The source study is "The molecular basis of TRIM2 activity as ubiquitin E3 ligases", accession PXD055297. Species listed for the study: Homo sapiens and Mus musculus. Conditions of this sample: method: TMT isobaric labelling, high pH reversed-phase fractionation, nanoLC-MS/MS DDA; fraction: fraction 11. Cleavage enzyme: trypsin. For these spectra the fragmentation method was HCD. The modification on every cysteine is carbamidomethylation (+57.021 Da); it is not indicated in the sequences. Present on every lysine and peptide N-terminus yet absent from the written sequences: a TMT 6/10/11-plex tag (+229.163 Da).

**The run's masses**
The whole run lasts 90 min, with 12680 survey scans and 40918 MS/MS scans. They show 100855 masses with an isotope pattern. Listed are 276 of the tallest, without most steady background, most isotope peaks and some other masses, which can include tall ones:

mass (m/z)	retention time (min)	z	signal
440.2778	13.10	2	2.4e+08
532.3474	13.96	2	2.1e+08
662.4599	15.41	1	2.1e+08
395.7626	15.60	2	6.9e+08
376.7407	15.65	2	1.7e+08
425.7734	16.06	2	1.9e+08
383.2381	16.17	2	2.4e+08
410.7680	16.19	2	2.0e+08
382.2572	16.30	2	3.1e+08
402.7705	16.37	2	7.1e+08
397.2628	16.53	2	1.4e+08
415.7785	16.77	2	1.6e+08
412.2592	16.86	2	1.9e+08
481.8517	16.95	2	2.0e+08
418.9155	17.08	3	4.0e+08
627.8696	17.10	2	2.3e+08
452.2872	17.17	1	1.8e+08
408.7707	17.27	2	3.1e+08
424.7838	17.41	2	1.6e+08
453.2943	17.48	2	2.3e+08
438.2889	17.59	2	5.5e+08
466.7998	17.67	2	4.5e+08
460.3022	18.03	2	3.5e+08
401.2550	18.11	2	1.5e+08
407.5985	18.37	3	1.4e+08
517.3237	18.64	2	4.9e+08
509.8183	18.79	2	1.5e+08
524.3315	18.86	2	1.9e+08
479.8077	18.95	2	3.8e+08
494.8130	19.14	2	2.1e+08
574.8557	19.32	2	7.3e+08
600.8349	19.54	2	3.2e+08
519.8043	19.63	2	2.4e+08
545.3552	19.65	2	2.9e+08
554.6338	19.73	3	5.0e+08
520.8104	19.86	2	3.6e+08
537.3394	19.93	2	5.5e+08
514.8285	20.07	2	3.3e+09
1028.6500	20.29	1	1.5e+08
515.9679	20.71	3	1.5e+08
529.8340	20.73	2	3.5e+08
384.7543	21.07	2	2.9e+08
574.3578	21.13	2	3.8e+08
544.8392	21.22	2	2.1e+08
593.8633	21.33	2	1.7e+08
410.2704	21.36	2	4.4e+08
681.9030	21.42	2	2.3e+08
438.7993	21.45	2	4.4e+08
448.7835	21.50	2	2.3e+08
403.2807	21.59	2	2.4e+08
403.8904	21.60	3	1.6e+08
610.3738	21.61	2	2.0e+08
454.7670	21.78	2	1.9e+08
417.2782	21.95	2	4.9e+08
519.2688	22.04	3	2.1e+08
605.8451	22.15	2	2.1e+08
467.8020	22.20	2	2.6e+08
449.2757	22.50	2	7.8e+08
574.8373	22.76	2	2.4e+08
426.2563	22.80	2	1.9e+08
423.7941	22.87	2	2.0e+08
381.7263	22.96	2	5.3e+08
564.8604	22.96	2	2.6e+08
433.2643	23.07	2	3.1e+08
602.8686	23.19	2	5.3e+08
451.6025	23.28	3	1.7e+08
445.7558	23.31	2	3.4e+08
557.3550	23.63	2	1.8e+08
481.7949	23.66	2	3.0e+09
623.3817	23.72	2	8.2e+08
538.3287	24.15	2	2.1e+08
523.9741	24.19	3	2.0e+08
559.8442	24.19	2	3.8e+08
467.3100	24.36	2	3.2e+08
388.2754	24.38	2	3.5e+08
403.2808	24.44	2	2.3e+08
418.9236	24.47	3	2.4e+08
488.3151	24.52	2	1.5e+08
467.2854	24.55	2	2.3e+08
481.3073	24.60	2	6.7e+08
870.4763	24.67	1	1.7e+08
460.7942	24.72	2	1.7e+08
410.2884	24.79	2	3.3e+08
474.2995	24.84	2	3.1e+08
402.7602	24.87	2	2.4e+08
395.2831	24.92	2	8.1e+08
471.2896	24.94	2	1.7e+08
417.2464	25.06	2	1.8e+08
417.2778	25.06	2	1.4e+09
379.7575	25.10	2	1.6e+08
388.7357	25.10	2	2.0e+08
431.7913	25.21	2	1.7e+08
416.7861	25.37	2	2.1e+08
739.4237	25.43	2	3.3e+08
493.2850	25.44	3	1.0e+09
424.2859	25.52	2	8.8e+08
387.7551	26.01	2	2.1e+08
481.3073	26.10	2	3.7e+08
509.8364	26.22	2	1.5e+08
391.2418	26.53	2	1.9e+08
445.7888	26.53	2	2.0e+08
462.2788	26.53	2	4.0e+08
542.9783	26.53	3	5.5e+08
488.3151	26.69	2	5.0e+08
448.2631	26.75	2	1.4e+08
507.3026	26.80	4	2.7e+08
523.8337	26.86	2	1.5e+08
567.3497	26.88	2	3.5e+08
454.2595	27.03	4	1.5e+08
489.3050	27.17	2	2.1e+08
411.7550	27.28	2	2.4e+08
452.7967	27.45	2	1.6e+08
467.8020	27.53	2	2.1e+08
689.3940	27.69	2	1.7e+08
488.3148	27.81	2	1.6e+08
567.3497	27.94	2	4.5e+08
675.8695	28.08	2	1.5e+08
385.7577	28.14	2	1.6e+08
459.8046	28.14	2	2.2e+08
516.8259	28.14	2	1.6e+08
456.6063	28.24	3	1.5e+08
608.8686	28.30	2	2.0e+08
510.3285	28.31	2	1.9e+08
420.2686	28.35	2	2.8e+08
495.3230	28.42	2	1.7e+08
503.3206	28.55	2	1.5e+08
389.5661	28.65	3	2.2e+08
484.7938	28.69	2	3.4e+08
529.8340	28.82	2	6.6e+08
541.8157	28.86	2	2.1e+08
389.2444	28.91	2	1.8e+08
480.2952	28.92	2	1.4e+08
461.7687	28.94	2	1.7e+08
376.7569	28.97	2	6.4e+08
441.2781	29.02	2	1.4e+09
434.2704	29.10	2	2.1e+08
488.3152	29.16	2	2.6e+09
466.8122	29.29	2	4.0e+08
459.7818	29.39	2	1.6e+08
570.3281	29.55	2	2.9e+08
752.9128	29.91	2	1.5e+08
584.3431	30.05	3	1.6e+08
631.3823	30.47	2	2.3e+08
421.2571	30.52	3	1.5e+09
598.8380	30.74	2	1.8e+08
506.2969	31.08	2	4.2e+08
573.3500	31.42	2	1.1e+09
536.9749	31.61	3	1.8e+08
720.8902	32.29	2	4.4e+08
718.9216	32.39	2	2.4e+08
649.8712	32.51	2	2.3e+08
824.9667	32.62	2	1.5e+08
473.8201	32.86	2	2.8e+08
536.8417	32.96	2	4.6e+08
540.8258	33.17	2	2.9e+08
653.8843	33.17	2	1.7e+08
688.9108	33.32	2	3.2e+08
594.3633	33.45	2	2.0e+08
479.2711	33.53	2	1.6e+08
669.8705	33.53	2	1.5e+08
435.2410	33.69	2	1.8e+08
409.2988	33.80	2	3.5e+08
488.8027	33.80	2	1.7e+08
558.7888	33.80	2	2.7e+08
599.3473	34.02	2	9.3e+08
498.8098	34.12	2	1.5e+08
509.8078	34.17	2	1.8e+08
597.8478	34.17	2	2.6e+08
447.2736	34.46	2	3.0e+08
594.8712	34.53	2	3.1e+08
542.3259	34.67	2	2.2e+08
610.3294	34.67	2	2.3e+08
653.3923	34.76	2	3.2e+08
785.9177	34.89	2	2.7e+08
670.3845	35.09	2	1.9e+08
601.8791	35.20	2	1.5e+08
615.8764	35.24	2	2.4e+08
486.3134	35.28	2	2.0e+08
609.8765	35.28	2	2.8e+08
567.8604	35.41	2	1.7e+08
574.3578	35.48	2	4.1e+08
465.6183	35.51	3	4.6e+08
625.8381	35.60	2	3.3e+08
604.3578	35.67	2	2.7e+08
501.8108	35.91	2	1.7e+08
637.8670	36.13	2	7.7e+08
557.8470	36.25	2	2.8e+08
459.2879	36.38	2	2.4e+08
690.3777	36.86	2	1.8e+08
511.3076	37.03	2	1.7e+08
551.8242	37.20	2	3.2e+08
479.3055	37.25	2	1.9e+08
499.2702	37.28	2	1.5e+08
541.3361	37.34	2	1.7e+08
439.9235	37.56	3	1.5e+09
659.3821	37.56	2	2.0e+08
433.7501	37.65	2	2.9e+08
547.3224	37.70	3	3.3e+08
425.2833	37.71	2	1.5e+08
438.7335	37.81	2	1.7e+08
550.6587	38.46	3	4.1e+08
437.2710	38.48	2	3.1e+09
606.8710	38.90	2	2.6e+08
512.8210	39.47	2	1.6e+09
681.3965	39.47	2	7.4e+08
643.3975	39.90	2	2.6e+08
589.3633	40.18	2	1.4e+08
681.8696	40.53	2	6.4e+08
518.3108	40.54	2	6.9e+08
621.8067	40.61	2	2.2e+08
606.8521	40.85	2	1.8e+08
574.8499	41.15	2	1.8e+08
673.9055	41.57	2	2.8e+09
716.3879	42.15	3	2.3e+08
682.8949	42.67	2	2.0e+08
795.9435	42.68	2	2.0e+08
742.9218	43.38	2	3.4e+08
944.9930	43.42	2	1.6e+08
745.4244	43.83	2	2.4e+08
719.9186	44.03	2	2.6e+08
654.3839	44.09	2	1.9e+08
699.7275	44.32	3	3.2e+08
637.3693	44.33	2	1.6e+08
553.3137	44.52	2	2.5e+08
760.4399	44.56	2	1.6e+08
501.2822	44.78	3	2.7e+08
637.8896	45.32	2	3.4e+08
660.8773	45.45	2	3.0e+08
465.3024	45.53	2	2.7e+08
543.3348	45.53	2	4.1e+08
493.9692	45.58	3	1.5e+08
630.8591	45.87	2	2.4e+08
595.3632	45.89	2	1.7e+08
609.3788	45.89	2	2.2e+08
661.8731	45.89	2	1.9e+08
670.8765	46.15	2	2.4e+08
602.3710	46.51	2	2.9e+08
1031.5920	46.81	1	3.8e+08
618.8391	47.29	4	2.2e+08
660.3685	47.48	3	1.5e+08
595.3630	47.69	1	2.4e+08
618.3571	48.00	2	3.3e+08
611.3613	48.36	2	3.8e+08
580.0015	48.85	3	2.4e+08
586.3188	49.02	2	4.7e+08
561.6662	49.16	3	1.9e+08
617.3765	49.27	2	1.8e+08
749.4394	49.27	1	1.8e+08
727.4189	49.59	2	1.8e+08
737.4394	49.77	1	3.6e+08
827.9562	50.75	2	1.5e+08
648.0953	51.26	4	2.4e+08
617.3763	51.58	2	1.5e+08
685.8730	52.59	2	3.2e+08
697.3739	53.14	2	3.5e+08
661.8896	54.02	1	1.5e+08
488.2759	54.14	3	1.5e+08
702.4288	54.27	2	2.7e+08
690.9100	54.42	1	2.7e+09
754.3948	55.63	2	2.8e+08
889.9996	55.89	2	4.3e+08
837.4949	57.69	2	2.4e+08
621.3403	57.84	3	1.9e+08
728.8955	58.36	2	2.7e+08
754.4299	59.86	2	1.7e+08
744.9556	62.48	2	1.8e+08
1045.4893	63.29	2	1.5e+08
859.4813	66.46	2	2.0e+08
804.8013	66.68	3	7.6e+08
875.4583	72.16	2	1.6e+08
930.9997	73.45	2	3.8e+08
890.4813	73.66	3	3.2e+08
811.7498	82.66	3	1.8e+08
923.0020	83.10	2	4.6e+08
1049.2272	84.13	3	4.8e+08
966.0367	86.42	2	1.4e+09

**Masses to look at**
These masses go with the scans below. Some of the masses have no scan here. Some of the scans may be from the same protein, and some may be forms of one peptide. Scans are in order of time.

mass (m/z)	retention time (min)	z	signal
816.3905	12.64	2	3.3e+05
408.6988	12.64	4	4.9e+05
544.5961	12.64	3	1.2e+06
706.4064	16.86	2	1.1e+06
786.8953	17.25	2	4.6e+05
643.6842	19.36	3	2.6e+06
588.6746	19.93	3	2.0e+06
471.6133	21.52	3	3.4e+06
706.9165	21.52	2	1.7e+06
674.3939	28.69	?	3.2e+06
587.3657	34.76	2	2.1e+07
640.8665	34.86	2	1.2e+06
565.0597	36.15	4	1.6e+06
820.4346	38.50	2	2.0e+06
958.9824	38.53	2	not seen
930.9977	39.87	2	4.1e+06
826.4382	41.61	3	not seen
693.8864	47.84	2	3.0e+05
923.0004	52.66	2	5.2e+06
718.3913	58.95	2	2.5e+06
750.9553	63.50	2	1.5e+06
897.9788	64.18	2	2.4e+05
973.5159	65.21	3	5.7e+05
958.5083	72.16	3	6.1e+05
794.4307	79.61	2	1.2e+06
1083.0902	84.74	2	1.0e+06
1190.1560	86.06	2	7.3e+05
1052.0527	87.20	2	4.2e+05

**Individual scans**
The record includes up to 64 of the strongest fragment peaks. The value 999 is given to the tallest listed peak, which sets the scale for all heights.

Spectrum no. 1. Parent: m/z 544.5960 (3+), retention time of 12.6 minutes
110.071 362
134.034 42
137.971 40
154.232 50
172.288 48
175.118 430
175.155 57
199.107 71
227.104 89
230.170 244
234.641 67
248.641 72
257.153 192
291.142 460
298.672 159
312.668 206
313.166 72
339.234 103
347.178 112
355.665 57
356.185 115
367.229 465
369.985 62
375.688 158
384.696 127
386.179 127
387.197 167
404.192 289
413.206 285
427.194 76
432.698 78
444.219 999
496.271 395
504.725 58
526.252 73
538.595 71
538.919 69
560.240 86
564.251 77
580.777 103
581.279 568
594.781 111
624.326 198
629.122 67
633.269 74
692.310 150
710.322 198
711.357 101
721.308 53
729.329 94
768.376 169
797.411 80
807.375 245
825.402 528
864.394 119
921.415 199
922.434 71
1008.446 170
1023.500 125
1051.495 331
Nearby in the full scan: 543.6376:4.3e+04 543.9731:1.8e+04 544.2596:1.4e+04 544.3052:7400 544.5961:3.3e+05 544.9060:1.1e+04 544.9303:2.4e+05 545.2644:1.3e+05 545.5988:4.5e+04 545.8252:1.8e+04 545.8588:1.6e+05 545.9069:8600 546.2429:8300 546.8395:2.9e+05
Fragment matches: y(4) (444.219), y(5) (581.279), b(6) (825.402), b(1) (367.229), y(5)++ (291.142), y(1) (175.118), b(2) (496.271), Imm-H (110.071), b(8) (1051.495), y(7)++ (404.192), b(6)++ (413.206), y(7) (807.375), tag ion (230.170), b(3)++ (312.668), y(9) (921.415), y(6) (710.322), b(3) (624.326), y(10) (1008.446), b(5) (768.376), y(3) (387.197), b(5)-H2O++ (375.688), y(6)-H2O (692.310), b(5)++ (384.696), a(8) (1023.500), y(8) (864.394), b(4)++ (356.185), b(4)-H2O++ (347.178), b(9)++ (594.781), a(1) (339.234), b(4) (711.357), b(12)++ (729.329), PE internal (227.104), y(11)-NH3++ (560.240), a(6) (797.411), y(8)++ (432.698), y(5)-NH3 (564.251), y(4)-NH3 (427.194), y(12)++ (633.269), b(8)++ (526.252), b(2)++ (248.641), precursor-H2O+++ (538.595), PE-CO internal (199.107), precursor-NH3+++ (538.919), y(10)++ (504.725), y(6)++ (355.665)
Ranked matches:
#1 HEQSGGPEHGPDR: almost certain, 99%
Protein: pre-mRNA 3' end processing protein WDR33 (Wdr33, Q8K4P0)

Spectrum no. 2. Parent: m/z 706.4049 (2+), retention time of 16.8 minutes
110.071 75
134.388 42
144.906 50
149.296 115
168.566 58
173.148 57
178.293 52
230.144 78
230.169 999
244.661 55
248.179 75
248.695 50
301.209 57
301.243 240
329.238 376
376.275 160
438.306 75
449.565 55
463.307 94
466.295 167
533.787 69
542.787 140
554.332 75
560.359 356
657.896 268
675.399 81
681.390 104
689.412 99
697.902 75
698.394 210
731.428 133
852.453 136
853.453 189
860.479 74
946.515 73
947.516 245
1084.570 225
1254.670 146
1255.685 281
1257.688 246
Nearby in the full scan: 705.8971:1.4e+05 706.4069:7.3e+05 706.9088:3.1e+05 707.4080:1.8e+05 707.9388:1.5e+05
Fragment matches: tag ion (230.169), b(1) (329.238), y(3) (560.359), a(1) (301.243), b(2) (466.295), y(1) (376.275), b(6) (852.453), y(5) (731.428), b(4) (681.390), y(2) (463.307), Imm-H (110.071), a(2) (438.306), y(7) (946.515)
Ranked matches:
#1 VHSQGNPSK: almost certain, 99%
Protein: Biorientation of chromosomes in cell division protein 1-like 1 (Bod1l, E9Q6J5)

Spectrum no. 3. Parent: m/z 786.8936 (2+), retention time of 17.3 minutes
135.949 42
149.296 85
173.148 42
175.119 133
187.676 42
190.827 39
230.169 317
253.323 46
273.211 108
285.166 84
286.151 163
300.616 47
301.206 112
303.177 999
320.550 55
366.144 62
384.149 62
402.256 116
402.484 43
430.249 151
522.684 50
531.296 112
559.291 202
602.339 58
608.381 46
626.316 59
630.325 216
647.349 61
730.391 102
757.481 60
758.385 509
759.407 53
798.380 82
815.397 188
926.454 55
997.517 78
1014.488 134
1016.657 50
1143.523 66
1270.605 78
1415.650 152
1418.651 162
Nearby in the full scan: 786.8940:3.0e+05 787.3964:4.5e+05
Fragment matches: y(2) (303.177), b(5) (758.385), tag ion (230.169), b(4) (630.325), b(3) (559.291), y(8) (815.397), y(2)-NH3 (286.151), b(2) (430.249), y(10) (1014.488), y(1) (175.119), a(2) (402.256), a(3) (531.296), b(1) (301.206), a(1) (273.211), a(5) (730.391), y(2)-H2O (285.166), y(8)-NH3 (798.380), b(8) (997.517), b(11) (1270.605), y(11) (1143.523)
Ranked matches:
#1 AEEAQPAAGTDQR: almost certain, 99%
Protein: RRM domain-containing protein (Hnrnpll, Q3UXJ3)

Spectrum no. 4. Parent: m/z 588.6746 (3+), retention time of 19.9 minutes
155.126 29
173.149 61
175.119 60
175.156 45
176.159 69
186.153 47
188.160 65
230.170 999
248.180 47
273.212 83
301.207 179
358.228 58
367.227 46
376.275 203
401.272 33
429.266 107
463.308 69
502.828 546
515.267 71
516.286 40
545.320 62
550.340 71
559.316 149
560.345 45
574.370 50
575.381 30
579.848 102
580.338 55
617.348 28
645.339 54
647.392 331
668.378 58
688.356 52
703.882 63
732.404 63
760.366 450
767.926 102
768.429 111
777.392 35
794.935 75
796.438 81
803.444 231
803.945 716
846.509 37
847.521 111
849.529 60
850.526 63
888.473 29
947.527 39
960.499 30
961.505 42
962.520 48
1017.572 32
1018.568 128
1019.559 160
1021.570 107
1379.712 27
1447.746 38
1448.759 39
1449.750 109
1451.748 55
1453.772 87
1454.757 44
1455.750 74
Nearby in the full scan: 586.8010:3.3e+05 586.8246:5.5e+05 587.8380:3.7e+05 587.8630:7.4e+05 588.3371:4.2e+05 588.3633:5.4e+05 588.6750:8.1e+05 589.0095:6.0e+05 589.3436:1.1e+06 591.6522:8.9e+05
Fragment matches: tag ion (230.170), y(5)++ (502.828), b(5) (760.366), y(4) (647.392), y(1) (376.275), b(1) (301.207), b(6)++ (559.316), b(2) (429.266), a(1) (273.212), y(3) (550.340), y(2) (463.308), y(9)++ (732.404), y(8)++ (668.378), b(4) (645.339), y(6)++ (560.345), a(2) (401.272), a(4) (617.348)
Ranked matches:
#1 AQSEDKPSSK: almost certain, 99%
Protein: Biorientation of chromosomes in cell division protein 1-like 1 (Bod1l, E9Q6J5)

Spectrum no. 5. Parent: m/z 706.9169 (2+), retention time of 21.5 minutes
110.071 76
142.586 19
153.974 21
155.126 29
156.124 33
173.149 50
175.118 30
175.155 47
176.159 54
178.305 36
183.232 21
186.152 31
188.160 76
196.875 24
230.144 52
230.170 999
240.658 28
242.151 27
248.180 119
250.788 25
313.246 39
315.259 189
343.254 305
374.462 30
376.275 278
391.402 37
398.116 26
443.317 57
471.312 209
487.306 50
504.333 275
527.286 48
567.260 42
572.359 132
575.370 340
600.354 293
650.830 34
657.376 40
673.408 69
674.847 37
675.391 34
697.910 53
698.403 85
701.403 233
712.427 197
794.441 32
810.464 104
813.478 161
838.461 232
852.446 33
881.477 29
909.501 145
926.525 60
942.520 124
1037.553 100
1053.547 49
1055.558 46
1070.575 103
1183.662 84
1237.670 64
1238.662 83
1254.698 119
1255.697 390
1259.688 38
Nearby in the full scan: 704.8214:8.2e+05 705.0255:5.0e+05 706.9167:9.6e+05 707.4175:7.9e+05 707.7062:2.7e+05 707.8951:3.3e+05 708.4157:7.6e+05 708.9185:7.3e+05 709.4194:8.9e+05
Fragment matches: tag ion (230.170), y(3) (575.370), b(1) (343.254), b(3) (600.354), y(1) (376.275), y(2) (504.333), b(4) (701.403), b(5) (838.461), b(2) (471.312), y(4) (712.427), a(1) (315.259), y(5) (813.478), b(6) (909.501), a(3) (572.359), y(6) (942.520), a(5) (810.464), y(7) (1070.575), b(7) (1037.553), precursor-NH3++ (698.403), Imm-H (110.071), a(4) (673.408), a(2) (443.317), precursor-H2O++ (697.910), y(2)-NH3 (487.306), y(7)-NH3 (1053.547)
Ranked matches:
#1 LQETHAQK: almost certain, 99%
Protein: A-kinase anchor protein 9 (Akap9, Q70FJ1)

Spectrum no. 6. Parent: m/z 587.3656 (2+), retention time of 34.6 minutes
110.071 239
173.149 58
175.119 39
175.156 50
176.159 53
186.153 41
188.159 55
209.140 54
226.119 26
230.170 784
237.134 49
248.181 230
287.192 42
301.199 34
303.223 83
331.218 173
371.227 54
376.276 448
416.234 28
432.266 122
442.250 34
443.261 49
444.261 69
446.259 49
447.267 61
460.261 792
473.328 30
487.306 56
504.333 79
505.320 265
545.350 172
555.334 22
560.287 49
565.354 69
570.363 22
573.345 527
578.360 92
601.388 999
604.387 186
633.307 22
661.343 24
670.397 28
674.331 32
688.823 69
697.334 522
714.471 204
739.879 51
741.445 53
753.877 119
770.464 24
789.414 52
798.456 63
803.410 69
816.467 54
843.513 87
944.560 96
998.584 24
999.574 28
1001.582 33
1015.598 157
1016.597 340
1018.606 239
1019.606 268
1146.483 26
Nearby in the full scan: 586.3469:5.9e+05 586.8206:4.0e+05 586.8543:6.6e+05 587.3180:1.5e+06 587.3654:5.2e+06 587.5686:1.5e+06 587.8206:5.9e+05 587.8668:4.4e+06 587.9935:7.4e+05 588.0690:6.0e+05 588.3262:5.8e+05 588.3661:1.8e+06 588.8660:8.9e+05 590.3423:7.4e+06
Fragment matches: y(4) (601.388), b(2) (460.261), tag ion (230.170), b(3) (573.345), y(1) (376.276), y(5) (714.471), b(1) (331.218), a(3) (545.350), a(2) (432.266), precursor-H2O++ (578.360), y(6) (843.513), a(1) (303.223), y(3) (504.333), b(6) (798.456), y(3)-NH3 (487.306), b(2)-H2O (442.250), y(4)++ (301.199), b(4) (670.397), PAG internal (226.119), a(6) (770.464), b(3)-H2O (555.334)
Ranked matches:
#1 TEIPAGK: more likely than not, 75%
#2 anything else: less likely, 25%

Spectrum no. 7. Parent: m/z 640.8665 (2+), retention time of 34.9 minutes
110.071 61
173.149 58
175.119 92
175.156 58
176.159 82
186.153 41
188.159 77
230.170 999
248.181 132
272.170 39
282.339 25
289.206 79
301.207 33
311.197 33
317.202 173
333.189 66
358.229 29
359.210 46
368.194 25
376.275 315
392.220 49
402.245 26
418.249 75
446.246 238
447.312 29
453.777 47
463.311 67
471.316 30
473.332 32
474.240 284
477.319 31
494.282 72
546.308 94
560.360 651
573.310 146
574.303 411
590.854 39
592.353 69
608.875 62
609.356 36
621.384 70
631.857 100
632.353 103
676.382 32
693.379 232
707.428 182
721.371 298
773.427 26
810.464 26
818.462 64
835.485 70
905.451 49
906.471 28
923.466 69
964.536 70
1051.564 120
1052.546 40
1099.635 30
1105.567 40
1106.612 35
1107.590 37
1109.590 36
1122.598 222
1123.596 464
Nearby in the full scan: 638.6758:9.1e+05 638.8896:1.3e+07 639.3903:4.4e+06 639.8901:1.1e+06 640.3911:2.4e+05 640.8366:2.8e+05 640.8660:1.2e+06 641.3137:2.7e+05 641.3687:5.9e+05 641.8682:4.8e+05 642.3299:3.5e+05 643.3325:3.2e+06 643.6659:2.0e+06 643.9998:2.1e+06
Fragment matches: tag ion (230.170), y(3) (560.360), b(3) (574.303), y(1) (376.275), b(4) (721.371), b(2) (446.246), a(4) (693.379), y(4) (707.428), b(1) (317.202), precursor-NH3++ (632.353), precursor-H2O++ (631.857), a(3) (546.308), a(1) (289.206), y(5)++ (418.249), y(5) (835.485), y(6) (964.536), y(2) (463.311), y(5)-NH3 (818.462), b(6) (905.451)
Ranked matches:
#1 SEQFPSK: almost certain, 99%
Protein: Programmed cell death protein 2 (Pdcd2, P46718)

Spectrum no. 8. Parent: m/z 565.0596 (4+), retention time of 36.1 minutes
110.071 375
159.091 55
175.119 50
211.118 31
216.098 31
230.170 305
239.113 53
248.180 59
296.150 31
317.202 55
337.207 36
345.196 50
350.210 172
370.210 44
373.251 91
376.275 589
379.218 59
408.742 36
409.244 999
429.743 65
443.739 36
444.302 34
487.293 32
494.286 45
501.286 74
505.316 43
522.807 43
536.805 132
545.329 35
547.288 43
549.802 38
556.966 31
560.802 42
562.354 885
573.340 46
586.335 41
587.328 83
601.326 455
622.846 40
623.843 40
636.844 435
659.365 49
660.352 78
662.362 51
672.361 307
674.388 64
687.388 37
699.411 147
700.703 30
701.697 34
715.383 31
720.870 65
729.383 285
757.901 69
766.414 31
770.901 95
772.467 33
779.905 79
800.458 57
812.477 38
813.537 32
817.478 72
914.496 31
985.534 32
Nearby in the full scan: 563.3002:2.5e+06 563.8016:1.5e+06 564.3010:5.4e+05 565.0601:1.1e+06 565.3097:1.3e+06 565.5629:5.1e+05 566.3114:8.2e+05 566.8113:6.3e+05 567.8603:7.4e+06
Fragment matches: b(3)++ (409.244), y(2) (562.354), y(1) (376.275), b(7)++ (601.326), b(8)++ (636.844), Imm-H (110.071), b(9)++ (672.361), tag ion (230.170), b(10)++ (729.383), y(3)++ (350.210), y(3) (699.411), b(6)++ (536.805), b(11)-H2O++ (770.901), b(11)++ (779.905), b(5)++ (501.286), b(3) (817.478), y(11)++ (720.870), y(4) (800.458), Imm-W (159.091), a(1) (317.202), TH internal (239.113), b(1) (345.196), precursor-NH3++++ (560.802), y(2)-NH3 (545.329), y(6) (985.534), NT internal (216.098), TH-CO internal (211.118), y(5) (914.496)
Ranked matches:
#1 DKDPSAEAANTHWK: almost certain, 99%
Protein: Rab3 GTPase-activating protein non-catalytic subunit (Rab3gap2, Q8BMG7)

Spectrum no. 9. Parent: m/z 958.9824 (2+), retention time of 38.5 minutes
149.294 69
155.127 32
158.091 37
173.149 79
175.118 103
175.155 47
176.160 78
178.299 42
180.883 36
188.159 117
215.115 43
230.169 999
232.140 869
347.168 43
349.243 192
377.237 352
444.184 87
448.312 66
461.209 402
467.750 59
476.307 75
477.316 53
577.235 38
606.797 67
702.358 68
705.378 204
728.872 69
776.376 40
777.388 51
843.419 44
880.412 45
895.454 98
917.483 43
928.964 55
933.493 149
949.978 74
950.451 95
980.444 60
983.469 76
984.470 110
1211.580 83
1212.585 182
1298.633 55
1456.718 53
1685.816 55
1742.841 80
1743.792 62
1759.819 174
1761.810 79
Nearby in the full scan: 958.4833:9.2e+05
Fragment matches: tag ion (230.169), y(2) (232.140), y(4) (461.209), b(1) (377.237), b(4) (705.378), a(1) (349.243), y(8) 13C (1212.585), y(6) (933.493), b(6) 13C (984.470), y(1) (175.118), y(4)-NH3 (444.184), y(8) (1211.580), b(6) (983.469), b(2) (476.307), DKDN internal (702.358), a(2) (448.312), y(3) (347.168), y(2)-NH3 (215.115), y(1)-NH3 (158.091)
Ranked matches:
#1 FVNDYDKDNDGR with an M+1 precursor: almost certain, 99%
Protein: Reticulocalbin-2 (Rcn2, Q8BP92)

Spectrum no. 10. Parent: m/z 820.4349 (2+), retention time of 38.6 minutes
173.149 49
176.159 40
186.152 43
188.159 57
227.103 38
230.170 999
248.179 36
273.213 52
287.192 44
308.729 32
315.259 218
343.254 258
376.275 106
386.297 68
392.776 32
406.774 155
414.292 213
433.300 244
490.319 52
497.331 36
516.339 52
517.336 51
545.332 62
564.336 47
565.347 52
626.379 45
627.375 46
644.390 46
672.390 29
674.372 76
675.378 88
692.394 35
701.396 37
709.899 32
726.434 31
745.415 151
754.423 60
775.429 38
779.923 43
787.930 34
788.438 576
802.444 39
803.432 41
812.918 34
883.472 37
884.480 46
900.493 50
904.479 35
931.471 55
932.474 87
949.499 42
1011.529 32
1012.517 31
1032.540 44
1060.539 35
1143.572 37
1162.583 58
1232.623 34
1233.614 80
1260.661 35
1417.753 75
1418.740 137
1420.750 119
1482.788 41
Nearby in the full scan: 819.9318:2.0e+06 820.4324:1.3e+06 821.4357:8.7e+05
Fragment matches: tag ion (230.170), precursor-CH4SO++ 13C (788.438), b(1) (343.254), y(2) (433.300), a(1) (315.259), b(2) (414.292), y(1) (376.275), y(4)-NH3 (675.378), y(6)-NH3 (932.474), a(2) (386.297), y(6)-H2O (931.471), y(3) (564.336), b(6)-CH4SO 13C (884.480), y(6) (949.499), y(5)-H2O (803.432), b(6)-CH4SO (883.472), b(3)-CH4SO (497.331), y(7)-H2O (1060.539), y(4) (692.394), precursor-CH4SO++ (787.930), b(7)-CH4SO (1011.529)
Ranked matches:
#1 LAM[Oxidation]EQEQMGK with an M+1 precursor: almost certain, 98%
Protein: pre-mRNA 3' end processing protein WDR33 (Wdr33, Q8K4P0)

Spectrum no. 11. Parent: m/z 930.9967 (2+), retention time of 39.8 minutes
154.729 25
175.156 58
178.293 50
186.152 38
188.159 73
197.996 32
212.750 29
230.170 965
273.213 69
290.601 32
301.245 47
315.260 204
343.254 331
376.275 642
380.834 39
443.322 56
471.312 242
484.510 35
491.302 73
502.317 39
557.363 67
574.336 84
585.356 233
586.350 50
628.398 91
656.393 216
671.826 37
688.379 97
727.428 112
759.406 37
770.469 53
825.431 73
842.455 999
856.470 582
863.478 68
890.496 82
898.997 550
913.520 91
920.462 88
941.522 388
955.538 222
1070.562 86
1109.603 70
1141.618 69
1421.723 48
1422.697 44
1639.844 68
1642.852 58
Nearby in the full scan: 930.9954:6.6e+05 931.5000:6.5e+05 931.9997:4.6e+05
Fragment matches: b(6) (842.455), tag ion (230.170), y(1) (376.275), y(6)-CH4SO (856.470), precursor-CH4SO++ (898.997), b(7) (941.522), b(1) (343.254), b(2) (471.312), b(3) (585.356), y(7)-CH4SO (955.538), b(4) (656.393), a(1) (315.260), b(5) (727.428), y(4)-CH4SO (688.379), a(4) (628.398), y(6) (920.462), y(8)-CH4SO (1070.562), y(3)-CH4SO (574.336), y(2) (491.302), b(6)-NH3 (825.431), b(9) (1109.603), a(3) (557.363), b(12)-CH4SO (1421.723)
Ranked matches:
#1 LQNAADVPANM[Oxidation]DK: almost certain, 99%
Protein: Cytosolic purine 5'-nucleotidase (Nt5c2, Q3V1L4)

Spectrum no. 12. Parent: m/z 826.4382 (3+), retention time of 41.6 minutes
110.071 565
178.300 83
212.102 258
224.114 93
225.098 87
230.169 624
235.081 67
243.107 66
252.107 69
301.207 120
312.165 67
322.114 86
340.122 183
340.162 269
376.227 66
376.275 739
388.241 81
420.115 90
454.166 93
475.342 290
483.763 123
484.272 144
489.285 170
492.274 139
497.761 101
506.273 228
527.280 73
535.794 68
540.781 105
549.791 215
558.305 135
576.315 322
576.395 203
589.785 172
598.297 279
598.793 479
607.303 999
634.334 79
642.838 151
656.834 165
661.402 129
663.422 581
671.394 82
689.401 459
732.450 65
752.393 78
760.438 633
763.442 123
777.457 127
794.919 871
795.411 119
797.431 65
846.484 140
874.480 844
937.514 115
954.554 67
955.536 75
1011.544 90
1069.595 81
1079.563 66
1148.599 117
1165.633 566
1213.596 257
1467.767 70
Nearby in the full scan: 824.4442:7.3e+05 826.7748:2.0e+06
Fragment matches: b(10)++ (607.303), b(7) (874.480), y(1) (376.275), b(6) (760.438), tag ion (230.169), y(4) (663.422), y(8) (1165.633), Imm-H (110.071), b(10)-NH3++ (598.793), b(5) (689.401), b(4) (576.315), y(2) (475.342), b(10)-H2O++ (598.297), PNQ internal (340.162), PN internal (212.102), b(10) (1213.596), b(8)++ (506.273), b(9)++ (549.791), y(3) (576.395), HSD internal (340.122), b(3) (489.285), b(11)++ (656.834), a(7) (846.484), b(4)-H2O (558.305), a(5) (661.402), b(1) (301.207), y(8)-NH3 (1148.599), y(6)-NH3 (937.514), b(9)-H2O++ (540.781), b(8)-NH3++ (497.761), NH-CO internal (224.114), NHSD internal (454.166), b(8) (1011.544), HS internal (225.098), HSD-H2O internal (322.114), b(5)-H2O (671.394), b(2) (388.241), NH internal (252.107), y(6) (954.554), NQ internal (243.107)
Ranked matches:
#1 ASTSLANHSDVPNQYSTVK: almost certain, 99%
Protein: Biorientation of chromosomes in cell division protein 1-like 1 (Bod1l, E9Q6J5)

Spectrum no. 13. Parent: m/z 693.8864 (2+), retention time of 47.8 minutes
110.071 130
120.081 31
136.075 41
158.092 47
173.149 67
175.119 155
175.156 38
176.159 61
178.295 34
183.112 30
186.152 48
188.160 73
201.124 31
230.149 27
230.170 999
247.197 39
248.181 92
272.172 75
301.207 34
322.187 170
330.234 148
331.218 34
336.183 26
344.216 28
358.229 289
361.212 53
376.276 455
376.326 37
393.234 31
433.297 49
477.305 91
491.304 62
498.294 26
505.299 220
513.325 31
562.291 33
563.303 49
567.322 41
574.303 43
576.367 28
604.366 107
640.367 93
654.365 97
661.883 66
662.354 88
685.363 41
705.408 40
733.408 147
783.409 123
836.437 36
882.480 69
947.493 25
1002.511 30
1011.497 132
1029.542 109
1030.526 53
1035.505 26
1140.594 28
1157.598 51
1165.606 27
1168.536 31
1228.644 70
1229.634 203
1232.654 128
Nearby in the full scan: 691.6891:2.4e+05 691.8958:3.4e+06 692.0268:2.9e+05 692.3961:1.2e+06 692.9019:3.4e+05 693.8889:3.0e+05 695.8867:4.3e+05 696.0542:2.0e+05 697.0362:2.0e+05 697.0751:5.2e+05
Fragment matches: tag ion (230.170), y(1) (376.276), b(1) (358.229), b(2) (505.299), a(1) (330.234), b(4) (733.408), b(6) (1011.497), y(4) (783.409), y(6) (1029.542), b(3) (604.366), y(3) (654.365), a(2) (477.305), y(5) (882.480), y(2) (491.304), Imm-Y (136.075), Imm-F (120.081), a(3) (576.367)
Ranked matches:
#1 QFVEYDK: almost certain, 99%
Protein: Reticulocalbin-2 (Rcn2, Q8BP92)

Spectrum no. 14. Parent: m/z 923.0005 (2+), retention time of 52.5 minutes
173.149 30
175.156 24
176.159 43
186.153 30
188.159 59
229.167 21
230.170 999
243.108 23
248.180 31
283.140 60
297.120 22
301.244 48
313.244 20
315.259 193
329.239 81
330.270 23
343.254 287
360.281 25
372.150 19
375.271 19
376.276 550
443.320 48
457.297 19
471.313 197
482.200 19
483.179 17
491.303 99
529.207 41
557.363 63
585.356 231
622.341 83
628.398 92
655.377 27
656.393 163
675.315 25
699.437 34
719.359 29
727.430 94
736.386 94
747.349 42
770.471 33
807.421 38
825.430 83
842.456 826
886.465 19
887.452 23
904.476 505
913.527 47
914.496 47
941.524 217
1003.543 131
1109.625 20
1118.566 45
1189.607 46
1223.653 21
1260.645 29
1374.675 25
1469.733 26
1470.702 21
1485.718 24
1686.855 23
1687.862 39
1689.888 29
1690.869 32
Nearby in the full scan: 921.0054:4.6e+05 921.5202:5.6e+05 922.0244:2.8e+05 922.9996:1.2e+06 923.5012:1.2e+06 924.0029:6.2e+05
Against scan 11, the neutral mass is about 15.99 Da lighter. Shared peaks include that scan's b(3), b(4), b(5), b(6), b(7), b(9), y(1) and y(2). Shifted by that mass: that scan's y(6) to 904.476.
Fragment matches: tag ion (230.170), b(6) (842.456), y(1) (376.276), y(6) (904.476), b(1) (343.254), b(3) (585.356), b(7) (941.524), b(2) (471.313), a(1) (315.259), b(4) (656.393), y(7) (1003.543), y(2) (491.303), y(4) (736.386), b(5) (727.430), a(4) (628.398), b(6)-NH3 (825.430), y(3) (622.341), a(3) (557.363), PAN internal (283.140), a(2) (443.320), a(7) (913.527), y(9) (1189.607), y(8) (1118.566), PANMD internal (529.207), y(5) (807.421), a(5) (699.437), y(10) (1260.645), y(4)-NH3 (719.359), b(12) (1469.733), y(12)-NH3 (1485.718), y(6)-NH3 (887.452), QN internal (243.108), b(10) (1223.653), b(9) (1109.625), y(6)-H2O (886.465), NAAD internal (372.150)
Ranked matches:
#1 LQNAADVPANMDK: almost certain, 99%
Protein: Cytosolic purine 5'-nucleotidase (Nt5c2, Q3V1L4)

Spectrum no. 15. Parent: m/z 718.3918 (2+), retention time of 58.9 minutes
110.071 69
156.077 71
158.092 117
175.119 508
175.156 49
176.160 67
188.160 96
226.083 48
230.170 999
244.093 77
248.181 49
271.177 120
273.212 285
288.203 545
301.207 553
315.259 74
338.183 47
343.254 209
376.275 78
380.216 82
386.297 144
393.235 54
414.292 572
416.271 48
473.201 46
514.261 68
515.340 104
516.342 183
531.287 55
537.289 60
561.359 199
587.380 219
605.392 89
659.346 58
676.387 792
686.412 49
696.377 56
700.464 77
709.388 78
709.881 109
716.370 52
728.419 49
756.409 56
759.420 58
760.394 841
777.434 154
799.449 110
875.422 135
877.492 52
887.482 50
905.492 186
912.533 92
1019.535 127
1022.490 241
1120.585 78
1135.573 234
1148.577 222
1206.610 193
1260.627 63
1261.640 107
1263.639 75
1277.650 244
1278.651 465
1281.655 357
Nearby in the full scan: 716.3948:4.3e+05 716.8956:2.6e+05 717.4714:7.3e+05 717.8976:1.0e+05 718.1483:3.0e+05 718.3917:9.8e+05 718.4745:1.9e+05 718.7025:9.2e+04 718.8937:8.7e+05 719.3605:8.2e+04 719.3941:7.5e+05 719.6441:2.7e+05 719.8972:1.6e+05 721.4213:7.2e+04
Fragment matches: tag ion (230.170), y(6) (760.394), b(4) (676.387), b(2) (414.292), b(1) (301.207), y(2) (288.203), y(1) (175.119), a(1) (273.212), y(8) (1022.490), y(9) (1135.573), b(8) (1148.577), b(3) (561.359), b(6) (905.492), b(5) (777.434), a(2) (386.297), y(7) (875.422), b(7) (1019.535), y(2)-NH3 (271.177), y(1)-NH3 (158.092), precursor-NH3++ (709.881), precursor-H2O++ (709.388), a(8) (1120.585), NE internal (244.093), y(4)-NH3 (514.261), y(5) (659.346), b(5)-H2O (759.420), y(4) (531.287), a(6) (877.492), b(6)-H2O (887.482), NE-H2O internal (226.083), TQNE internal (473.201)
Ranked matches:
#1 ALFDTQNELR: almost certain, 99%
Protein: Bifunctional heparan sulfate N-deacetylase/N-sulfotransferase 1 (Ndst1, Q3UHN9)

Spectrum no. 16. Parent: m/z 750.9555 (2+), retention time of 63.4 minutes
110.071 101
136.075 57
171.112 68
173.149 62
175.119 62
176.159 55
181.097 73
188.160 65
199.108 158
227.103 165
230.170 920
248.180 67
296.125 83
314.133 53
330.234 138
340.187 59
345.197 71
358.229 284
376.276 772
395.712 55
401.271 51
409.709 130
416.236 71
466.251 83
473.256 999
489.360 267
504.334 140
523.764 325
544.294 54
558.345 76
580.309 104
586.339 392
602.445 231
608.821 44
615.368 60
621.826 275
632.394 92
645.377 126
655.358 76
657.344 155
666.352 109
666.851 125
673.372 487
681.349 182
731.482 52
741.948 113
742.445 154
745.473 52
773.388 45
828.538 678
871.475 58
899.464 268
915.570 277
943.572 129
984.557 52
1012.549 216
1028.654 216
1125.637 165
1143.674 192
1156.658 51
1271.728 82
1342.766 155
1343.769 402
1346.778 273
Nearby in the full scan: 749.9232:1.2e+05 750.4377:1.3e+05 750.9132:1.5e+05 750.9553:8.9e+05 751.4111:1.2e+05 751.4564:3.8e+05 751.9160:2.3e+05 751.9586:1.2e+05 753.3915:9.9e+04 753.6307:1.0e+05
Fragment matches: b(2) (473.256), tag ion (230.170), y(1) (376.276), y(5) (828.538), b(4) (673.372), b(3) (586.339), b(1) (358.229), y(6) (915.570), b(6) (899.464), y(2) (489.360), y(3) (602.445), b(7) (1012.549), y(7) (1028.654), y(8) (1143.674), b(8) (1125.637), PE internal (227.103), PE-CO internal (199.108), precursor-NH3++ (742.445), a(1) (330.234), a(4) (645.377), precursor-H2O++ (741.948), SPE-H2O internal (296.125), a(3) (558.345), b(4)-H2O (655.358), PEL internal (340.187), a(6) (871.475), SPE internal (314.133), y(4) (731.482), a(7) (984.557)
Ranked matches:
#1 QDLSPELLK: almost certain, 99%
Protein: Rab3 GTPase-activating protein non-catalytic subunit (Rab3gap2, Q8BMG7)

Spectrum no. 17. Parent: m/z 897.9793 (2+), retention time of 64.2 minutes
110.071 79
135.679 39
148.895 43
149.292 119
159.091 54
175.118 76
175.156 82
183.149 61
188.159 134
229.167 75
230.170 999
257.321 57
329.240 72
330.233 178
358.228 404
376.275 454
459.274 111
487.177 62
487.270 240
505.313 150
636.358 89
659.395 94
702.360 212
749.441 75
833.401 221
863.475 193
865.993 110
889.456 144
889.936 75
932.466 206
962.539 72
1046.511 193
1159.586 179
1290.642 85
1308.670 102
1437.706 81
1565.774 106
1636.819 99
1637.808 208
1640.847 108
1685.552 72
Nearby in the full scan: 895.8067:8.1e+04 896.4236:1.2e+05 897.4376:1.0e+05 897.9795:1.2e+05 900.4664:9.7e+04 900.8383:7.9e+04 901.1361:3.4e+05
Fragment matches: tag ion (230.170), y(1) (376.275), b(1) (358.228), b(2) (487.270), b(5) (833.401), b(4) (702.360), b(6) (932.466), b(7) (1046.511), y(5) (863.475), b(8) (1159.586), a(1) (330.233), y(2) (505.313), precursor-NH3++ (889.456), a(2) (459.274), y(9) (1308.670), y(3) (636.358), b(9) (1290.642), y(10) (1437.706), y(4) (749.441), y(6) (962.539)
Ranked matches:
#1 QETNMVNLMEK: almost certain, 99%
Protein: A-kinase anchor protein 9 (Akap9, Q70FJ1)

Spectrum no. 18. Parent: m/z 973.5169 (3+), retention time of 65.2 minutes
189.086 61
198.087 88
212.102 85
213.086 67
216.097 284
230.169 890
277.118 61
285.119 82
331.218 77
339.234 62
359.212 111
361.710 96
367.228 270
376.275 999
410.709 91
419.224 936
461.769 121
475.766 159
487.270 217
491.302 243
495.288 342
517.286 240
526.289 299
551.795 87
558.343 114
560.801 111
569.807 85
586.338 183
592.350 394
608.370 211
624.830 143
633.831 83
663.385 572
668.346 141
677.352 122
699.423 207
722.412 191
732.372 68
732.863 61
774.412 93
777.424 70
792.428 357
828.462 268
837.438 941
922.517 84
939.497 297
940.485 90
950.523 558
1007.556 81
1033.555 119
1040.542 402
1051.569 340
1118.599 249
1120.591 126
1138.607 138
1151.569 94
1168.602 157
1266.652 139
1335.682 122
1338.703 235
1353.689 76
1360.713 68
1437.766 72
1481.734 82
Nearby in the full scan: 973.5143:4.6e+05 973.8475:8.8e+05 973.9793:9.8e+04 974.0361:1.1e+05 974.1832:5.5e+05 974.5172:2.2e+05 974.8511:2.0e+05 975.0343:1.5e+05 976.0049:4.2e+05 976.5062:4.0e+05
Fragment matches: y(1) (376.275), b(5) (837.438), b(5)++ (419.224), tag ion (230.169), y(4) (663.385), b(6) (950.523), y(7) (1040.542), y(3) (592.350), y(5) (792.428), b(2) (495.288), b(7) (1051.569), b(7)++ (526.289), y(6) (939.497), SQ internal (216.097), b(1) (367.228), y(2) (491.302), b(7)-H2O++ (517.286), y(10) (1338.703), b(3) (608.370), b(4) (722.412), b(6)++ (475.766), y(8) (1168.602), b(9)-H2O++ (624.830), b(10)-H2O++ (668.346), b(9) (1266.652), b(8) (1138.607), b(8)-H2O (1120.591), b(10)-H2O (1335.682), b(10)++ (677.352), b(7)-H2O (1033.555), b(8)-H2O++ (560.801), b(4)++ (361.710), y(8)-NH3 (1151.569), y(5)-H2O (774.412), b(5)-NH3++ (410.709), SQ-H2O internal (198.087), b(8)++ (569.807), b(9)++ (633.831), b(10) (1353.689), y(11) (1437.766), b(11)-H2O++ (732.372), a(1) (339.234), TS internal (189.086), FE internal (277.118), b(11)-NH3++ (732.863)
Ranked matches:
#1 HQLNDITSQSQVGLQTFEATDK: almost certain, 99%
Protein: A-kinase anchor protein 9 (Akap9, Q70FJ1)

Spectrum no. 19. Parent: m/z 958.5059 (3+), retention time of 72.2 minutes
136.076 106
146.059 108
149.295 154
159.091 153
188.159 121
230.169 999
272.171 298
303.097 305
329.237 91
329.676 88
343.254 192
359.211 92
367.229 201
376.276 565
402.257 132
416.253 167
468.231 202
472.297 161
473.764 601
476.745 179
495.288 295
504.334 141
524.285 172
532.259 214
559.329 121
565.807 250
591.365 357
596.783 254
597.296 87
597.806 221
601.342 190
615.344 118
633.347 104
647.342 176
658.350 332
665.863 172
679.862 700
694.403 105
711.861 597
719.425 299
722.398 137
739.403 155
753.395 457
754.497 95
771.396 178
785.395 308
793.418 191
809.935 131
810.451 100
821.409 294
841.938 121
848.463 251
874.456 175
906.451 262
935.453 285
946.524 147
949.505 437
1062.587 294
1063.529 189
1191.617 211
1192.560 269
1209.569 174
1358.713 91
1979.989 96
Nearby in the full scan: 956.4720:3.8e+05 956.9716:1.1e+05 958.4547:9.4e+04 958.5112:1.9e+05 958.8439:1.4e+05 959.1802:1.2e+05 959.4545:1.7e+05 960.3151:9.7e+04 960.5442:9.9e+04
Fragment matches: tag ion (230.169), b(4)++ (473.764), b(8)++ (711.861), y(1) (376.276), y(6) (949.505), y(3) (591.365), b(9)++ (785.395), y(4) (719.425), y(7) (1062.587), b(11)++ (906.451), y(5) (848.463), b(6)++ (597.806), b(7)++ (647.342), b(5)++ (524.285), b(3)++ (416.253), b(4) (946.524), y(2) (504.334), b(10)++ (841.938), b(1) (359.211), b(8)-CH4SO (1358.713)
Ranked matches:
#1 EKDDTM[Oxidation]VEFLELTEQSQK: almost certain, 99%
Protein: A-kinase anchor protein 9 (Akap9, Q70FJ1)

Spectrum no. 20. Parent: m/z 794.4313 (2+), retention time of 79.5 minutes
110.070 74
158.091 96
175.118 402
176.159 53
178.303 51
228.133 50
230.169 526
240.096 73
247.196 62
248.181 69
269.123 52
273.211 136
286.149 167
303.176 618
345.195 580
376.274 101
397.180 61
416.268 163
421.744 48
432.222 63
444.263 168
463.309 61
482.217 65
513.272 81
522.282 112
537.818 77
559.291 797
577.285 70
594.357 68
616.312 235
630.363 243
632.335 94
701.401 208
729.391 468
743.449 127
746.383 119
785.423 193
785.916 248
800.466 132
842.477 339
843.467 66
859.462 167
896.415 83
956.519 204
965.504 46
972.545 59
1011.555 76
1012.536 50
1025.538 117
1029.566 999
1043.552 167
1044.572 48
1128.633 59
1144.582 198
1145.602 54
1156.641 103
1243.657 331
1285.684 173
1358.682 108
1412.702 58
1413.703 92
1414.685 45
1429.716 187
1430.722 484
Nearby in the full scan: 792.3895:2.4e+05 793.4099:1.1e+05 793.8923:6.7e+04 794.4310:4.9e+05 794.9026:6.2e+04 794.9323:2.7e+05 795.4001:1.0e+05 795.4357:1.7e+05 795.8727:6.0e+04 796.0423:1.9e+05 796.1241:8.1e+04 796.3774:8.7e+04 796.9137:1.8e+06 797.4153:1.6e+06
Fragment matches: y(9) (1029.566), b(3) (559.291), y(2) (303.176), b(1) (345.195), tag ion (230.169), b(5) (729.391), y(1) (175.118), b(6) (842.477), y(11) (1243.657), precursor-NH3++ (785.916), b(4) (616.312), a(5) (701.401), b(7) (956.519), y(10) (1144.582), precursor-H2O++ (785.423), b(10) (1285.684), b(2) (444.263), b(8) (1043.552), y(7) (859.462), y(2)-NH3 (286.149), a(2) (416.268), y(6) (746.383), b(8)-H2O (1025.538), b(9) (1156.641), y(1)-NH3 (158.091), y(5) (632.335), y(9)-H2O (1011.555), y(3) (432.222), y(8) (972.545), LN internal (228.133), y(9)-NH3 (1012.536)
Ranked matches:
#1 DVDGLLNSLEQR: almost certain, 99%
Protein: A-kinase anchor protein 9 (Akap9, Q70FJ1)

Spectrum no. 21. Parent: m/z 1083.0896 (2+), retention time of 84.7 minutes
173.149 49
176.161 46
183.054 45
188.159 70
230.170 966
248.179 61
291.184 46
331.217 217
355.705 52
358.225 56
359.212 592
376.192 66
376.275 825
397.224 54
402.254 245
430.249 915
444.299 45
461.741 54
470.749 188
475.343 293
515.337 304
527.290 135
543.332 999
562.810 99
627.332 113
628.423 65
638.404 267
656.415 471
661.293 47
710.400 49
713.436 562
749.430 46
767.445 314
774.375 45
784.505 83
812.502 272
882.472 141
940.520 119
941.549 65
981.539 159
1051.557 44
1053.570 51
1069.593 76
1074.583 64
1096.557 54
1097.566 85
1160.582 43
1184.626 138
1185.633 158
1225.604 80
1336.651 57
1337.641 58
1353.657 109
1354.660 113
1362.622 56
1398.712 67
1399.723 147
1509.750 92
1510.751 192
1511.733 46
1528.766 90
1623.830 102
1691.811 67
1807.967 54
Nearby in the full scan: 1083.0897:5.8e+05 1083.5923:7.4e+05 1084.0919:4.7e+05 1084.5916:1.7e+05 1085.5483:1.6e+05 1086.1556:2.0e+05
Fragment matches: b(3) (543.332), tag ion (230.170), b(2) (430.249), y(1) (376.275), b(1) (359.212), b(5) (713.436), b(4) (656.415), y(4) (767.445), a(3) (515.337), y(2) (475.343), b(6) (812.502), y(3) (638.404), a(2) (402.254), a(1) (331.217), b(12)-NH3 (1510.751), y(6) (981.539), b(9) 13C (1185.633), y(5) (882.472), b(9) (1184.626), y(9) 13C (1354.660), y(9) (1353.657), y(11) (1509.750), a(6) (784.505), y(8) (1225.604), b(8) (1069.593), b(11) (1398.712), a(4) (628.423), precursor-NH3++ (1074.583), y(9)-NH3 (1336.651), y(7) (1096.557), y(4)-H2O (749.430)
Ranked matches:
#1 EALLGVQEDVDEYVK: almost certain, 99%
Protein: Reticulocalbin-2 (Rcn2, Q8BP92)

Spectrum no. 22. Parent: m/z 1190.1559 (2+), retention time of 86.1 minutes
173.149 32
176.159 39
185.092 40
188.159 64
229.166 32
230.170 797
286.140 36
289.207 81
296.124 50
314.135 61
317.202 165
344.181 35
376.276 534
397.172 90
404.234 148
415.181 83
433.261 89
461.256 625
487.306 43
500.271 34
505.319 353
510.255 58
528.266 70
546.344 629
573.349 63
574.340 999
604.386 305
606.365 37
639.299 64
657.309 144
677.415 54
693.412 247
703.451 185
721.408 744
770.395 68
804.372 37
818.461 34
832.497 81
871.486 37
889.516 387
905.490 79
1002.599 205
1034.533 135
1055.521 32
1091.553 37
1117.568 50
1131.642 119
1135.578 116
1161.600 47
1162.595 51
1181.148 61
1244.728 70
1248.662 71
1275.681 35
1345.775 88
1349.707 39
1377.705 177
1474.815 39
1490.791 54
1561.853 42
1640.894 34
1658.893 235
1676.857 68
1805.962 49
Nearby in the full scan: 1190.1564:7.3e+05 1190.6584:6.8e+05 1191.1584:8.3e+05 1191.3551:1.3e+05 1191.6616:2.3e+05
Fragment matches: b(4) (574.340), tag ion (230.170), b(5) (721.408), a(4) (546.344), b(3) (461.256), y(1) (376.276), y(6) (889.516), y(2) (505.319), y(3) (604.386), a(5) (693.412), y(13) (1658.893), y(7) (1002.599), y(4) (703.451), b(11) (1377.705), b(1) (317.202), b(2) (404.234), PSETLE internal (657.309), b(8) (1034.533), y(8) (1131.642), b(9) (1135.578), a(3) (433.261), y(10) (1345.775), PSET internal (415.181), y(5) (832.497), a(1) (289.207), b(7) (905.490), b(10) (1248.662), y(9) (1244.728), PSETL internal (528.266), b(14) (1676.857), precursor-H2O++ (1181.148), PSE internal (314.135), b(12) (1490.791), b(9)-H2O (1117.568), PSE-H2O internal (296.124), y(14) (1805.962), y(2)-H2O (487.306), y(12) (1561.853), PS internal (185.092), a(11) (1349.707), y(11) (1474.815), GEV internal (286.140), ETL internal (344.181), y(13)-H2O (1640.894), b(6) (818.461)
Ranked matches:
#1 SSGIFPSETLEIGEVVEK: almost certain, 99%
Protein: A-kinase anchor protein 9 (Akap9, Q70FJ1)

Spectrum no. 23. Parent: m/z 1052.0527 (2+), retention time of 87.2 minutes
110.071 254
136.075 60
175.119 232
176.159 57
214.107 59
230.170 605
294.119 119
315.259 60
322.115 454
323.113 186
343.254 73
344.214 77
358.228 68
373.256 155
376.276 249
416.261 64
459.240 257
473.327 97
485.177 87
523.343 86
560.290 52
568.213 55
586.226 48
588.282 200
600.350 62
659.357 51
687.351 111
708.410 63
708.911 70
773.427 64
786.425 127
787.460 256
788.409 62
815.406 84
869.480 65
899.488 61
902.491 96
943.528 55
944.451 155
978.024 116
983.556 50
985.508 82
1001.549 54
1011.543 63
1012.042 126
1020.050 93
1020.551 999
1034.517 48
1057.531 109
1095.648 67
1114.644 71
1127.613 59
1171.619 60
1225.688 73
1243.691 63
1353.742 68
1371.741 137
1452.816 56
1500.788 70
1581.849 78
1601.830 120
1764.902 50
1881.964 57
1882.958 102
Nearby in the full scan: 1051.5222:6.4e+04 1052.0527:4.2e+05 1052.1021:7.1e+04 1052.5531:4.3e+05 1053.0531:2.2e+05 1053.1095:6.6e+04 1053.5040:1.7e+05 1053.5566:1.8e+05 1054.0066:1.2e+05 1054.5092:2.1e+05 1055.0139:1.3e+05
Fragment matches: tag ion (230.170), b(2) (459.240), y(1) (175.119), b(3) (588.282), b(6) (944.451), b(4) (687.351), b(7) (1057.531), precursor-CH4SO++ (1020.050), b(5) (815.406), b(1) (344.214), y(9)-CH4SO (1095.648), y(7)-CH4SO (869.480), y(3) (416.261), a(3) (560.290), a(4) (659.357)
Ranked matches:
#1 NDEVQELLM[Oxidation]QLEIQR: almost certain, 99%
Protein: A-kinase anchor protein 9 (Akap9, Q70FJ1)

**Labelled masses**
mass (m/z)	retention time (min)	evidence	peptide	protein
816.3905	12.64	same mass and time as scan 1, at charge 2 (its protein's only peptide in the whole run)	HEQSGGPEHGPDR	Wdr33 (rests on one peptide)
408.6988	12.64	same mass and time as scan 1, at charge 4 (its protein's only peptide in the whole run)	HEQSGGPEHGPDR	Wdr33 (rests on one peptide)
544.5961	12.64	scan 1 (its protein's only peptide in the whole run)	HEQSGGPEHGPDR	Wdr33 (rests on one peptide)
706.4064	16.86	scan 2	VHSQGNPSK	Bod1l
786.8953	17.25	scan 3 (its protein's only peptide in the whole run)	AEEAQPAAGTDQR	Hnrnpll (rests on one peptide)
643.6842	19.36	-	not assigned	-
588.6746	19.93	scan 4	AQSEDKPSSK	Bod1l
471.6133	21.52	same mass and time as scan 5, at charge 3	LQETHAQK	Akap9
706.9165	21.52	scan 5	LQETHAQK	Akap9
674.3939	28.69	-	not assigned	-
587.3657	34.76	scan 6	TEIPAGK (uncertain)	-
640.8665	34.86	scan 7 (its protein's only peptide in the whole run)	SEQFPSK	Pdcd2 (rests on one peptide)
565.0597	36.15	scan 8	DKDPSAEAANTHWK	Rab3gap2
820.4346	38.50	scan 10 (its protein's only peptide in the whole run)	LAM[Oxidation]EQEQMGK with an M+1 precursor	Wdr33 (rests on one peptide)
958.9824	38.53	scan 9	FVNDYDKDNDGR with an M+1 precursor	Rcn2
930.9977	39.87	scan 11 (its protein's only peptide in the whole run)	LQNAADVPANM[Oxidation]DK	Nt5c2 (rests on one peptide)
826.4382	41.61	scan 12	ASTSLANHSDVPNQYSTVK	Bod1l
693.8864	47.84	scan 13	QFVEYDK	Rcn2
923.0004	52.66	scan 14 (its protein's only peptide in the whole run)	LQNAADVPANMDK	Nt5c2 (rests on one peptide)
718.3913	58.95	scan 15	ALFDTQNELR	Ndst1
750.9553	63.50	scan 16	QDLSPELLK	Rab3gap2
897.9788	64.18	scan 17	QETNMVNLMEK	Akap9
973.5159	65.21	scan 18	HQLNDITSQSQVGLQTFEATDK	Akap9
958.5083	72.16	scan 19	EKDDTM[Oxidation]VEFLELTEQSQK	Akap9
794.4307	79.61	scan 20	DVDGLLNSLEQR	Akap9
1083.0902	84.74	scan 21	EALLGVQEDVDEYVK	Rcn2
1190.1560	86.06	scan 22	SSGIFPSETLEIGEVVEK	Akap9
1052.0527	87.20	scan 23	NDEVQELLM[Oxidation]QLEIQR	Akap9

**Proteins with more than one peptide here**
- Scans 1 and 10: 2 peptides of pre-mRNA 3' end processing protein WDR33 (Wdr33, Q8K4P0). These scans cover residues 452-461 and 969-981 of its 1330 residues.
- Scans 2, 4 and 12: 3 peptides of Biorientation of chromosomes in cell division protein 1-like 1 (Bod1l, E9Q6J5). These scans cover residues 729-738, 1202-1210 and 1312-1330 of its 3032 residues.
- Scans 5, 17, 18, 19, 20, 22 and 23: 7 peptides of A-kinase anchor protein 9 (Akap9, Q70FJ1). These scans cover residues 206-223, 481-488, 893-910, 1386-1396, 1448-1469, 2183-2197 and 2949-2960 of its 3797 residues.
- Scans 8 and 16: 2 peptides of Rab3 GTPase-activating protein non-catalytic subunit (Rab3gap2, Q8BMG7). These scans cover residues 947-955 and 1210-1223 of its 1366 residues.
- Scans 9, 13 and 21: 3 peptides of Reticulocalbin-2 (Rcn2, Q8BP92). These scans cover residues 45-59, 108-114 and 238-249 of its 320 residues.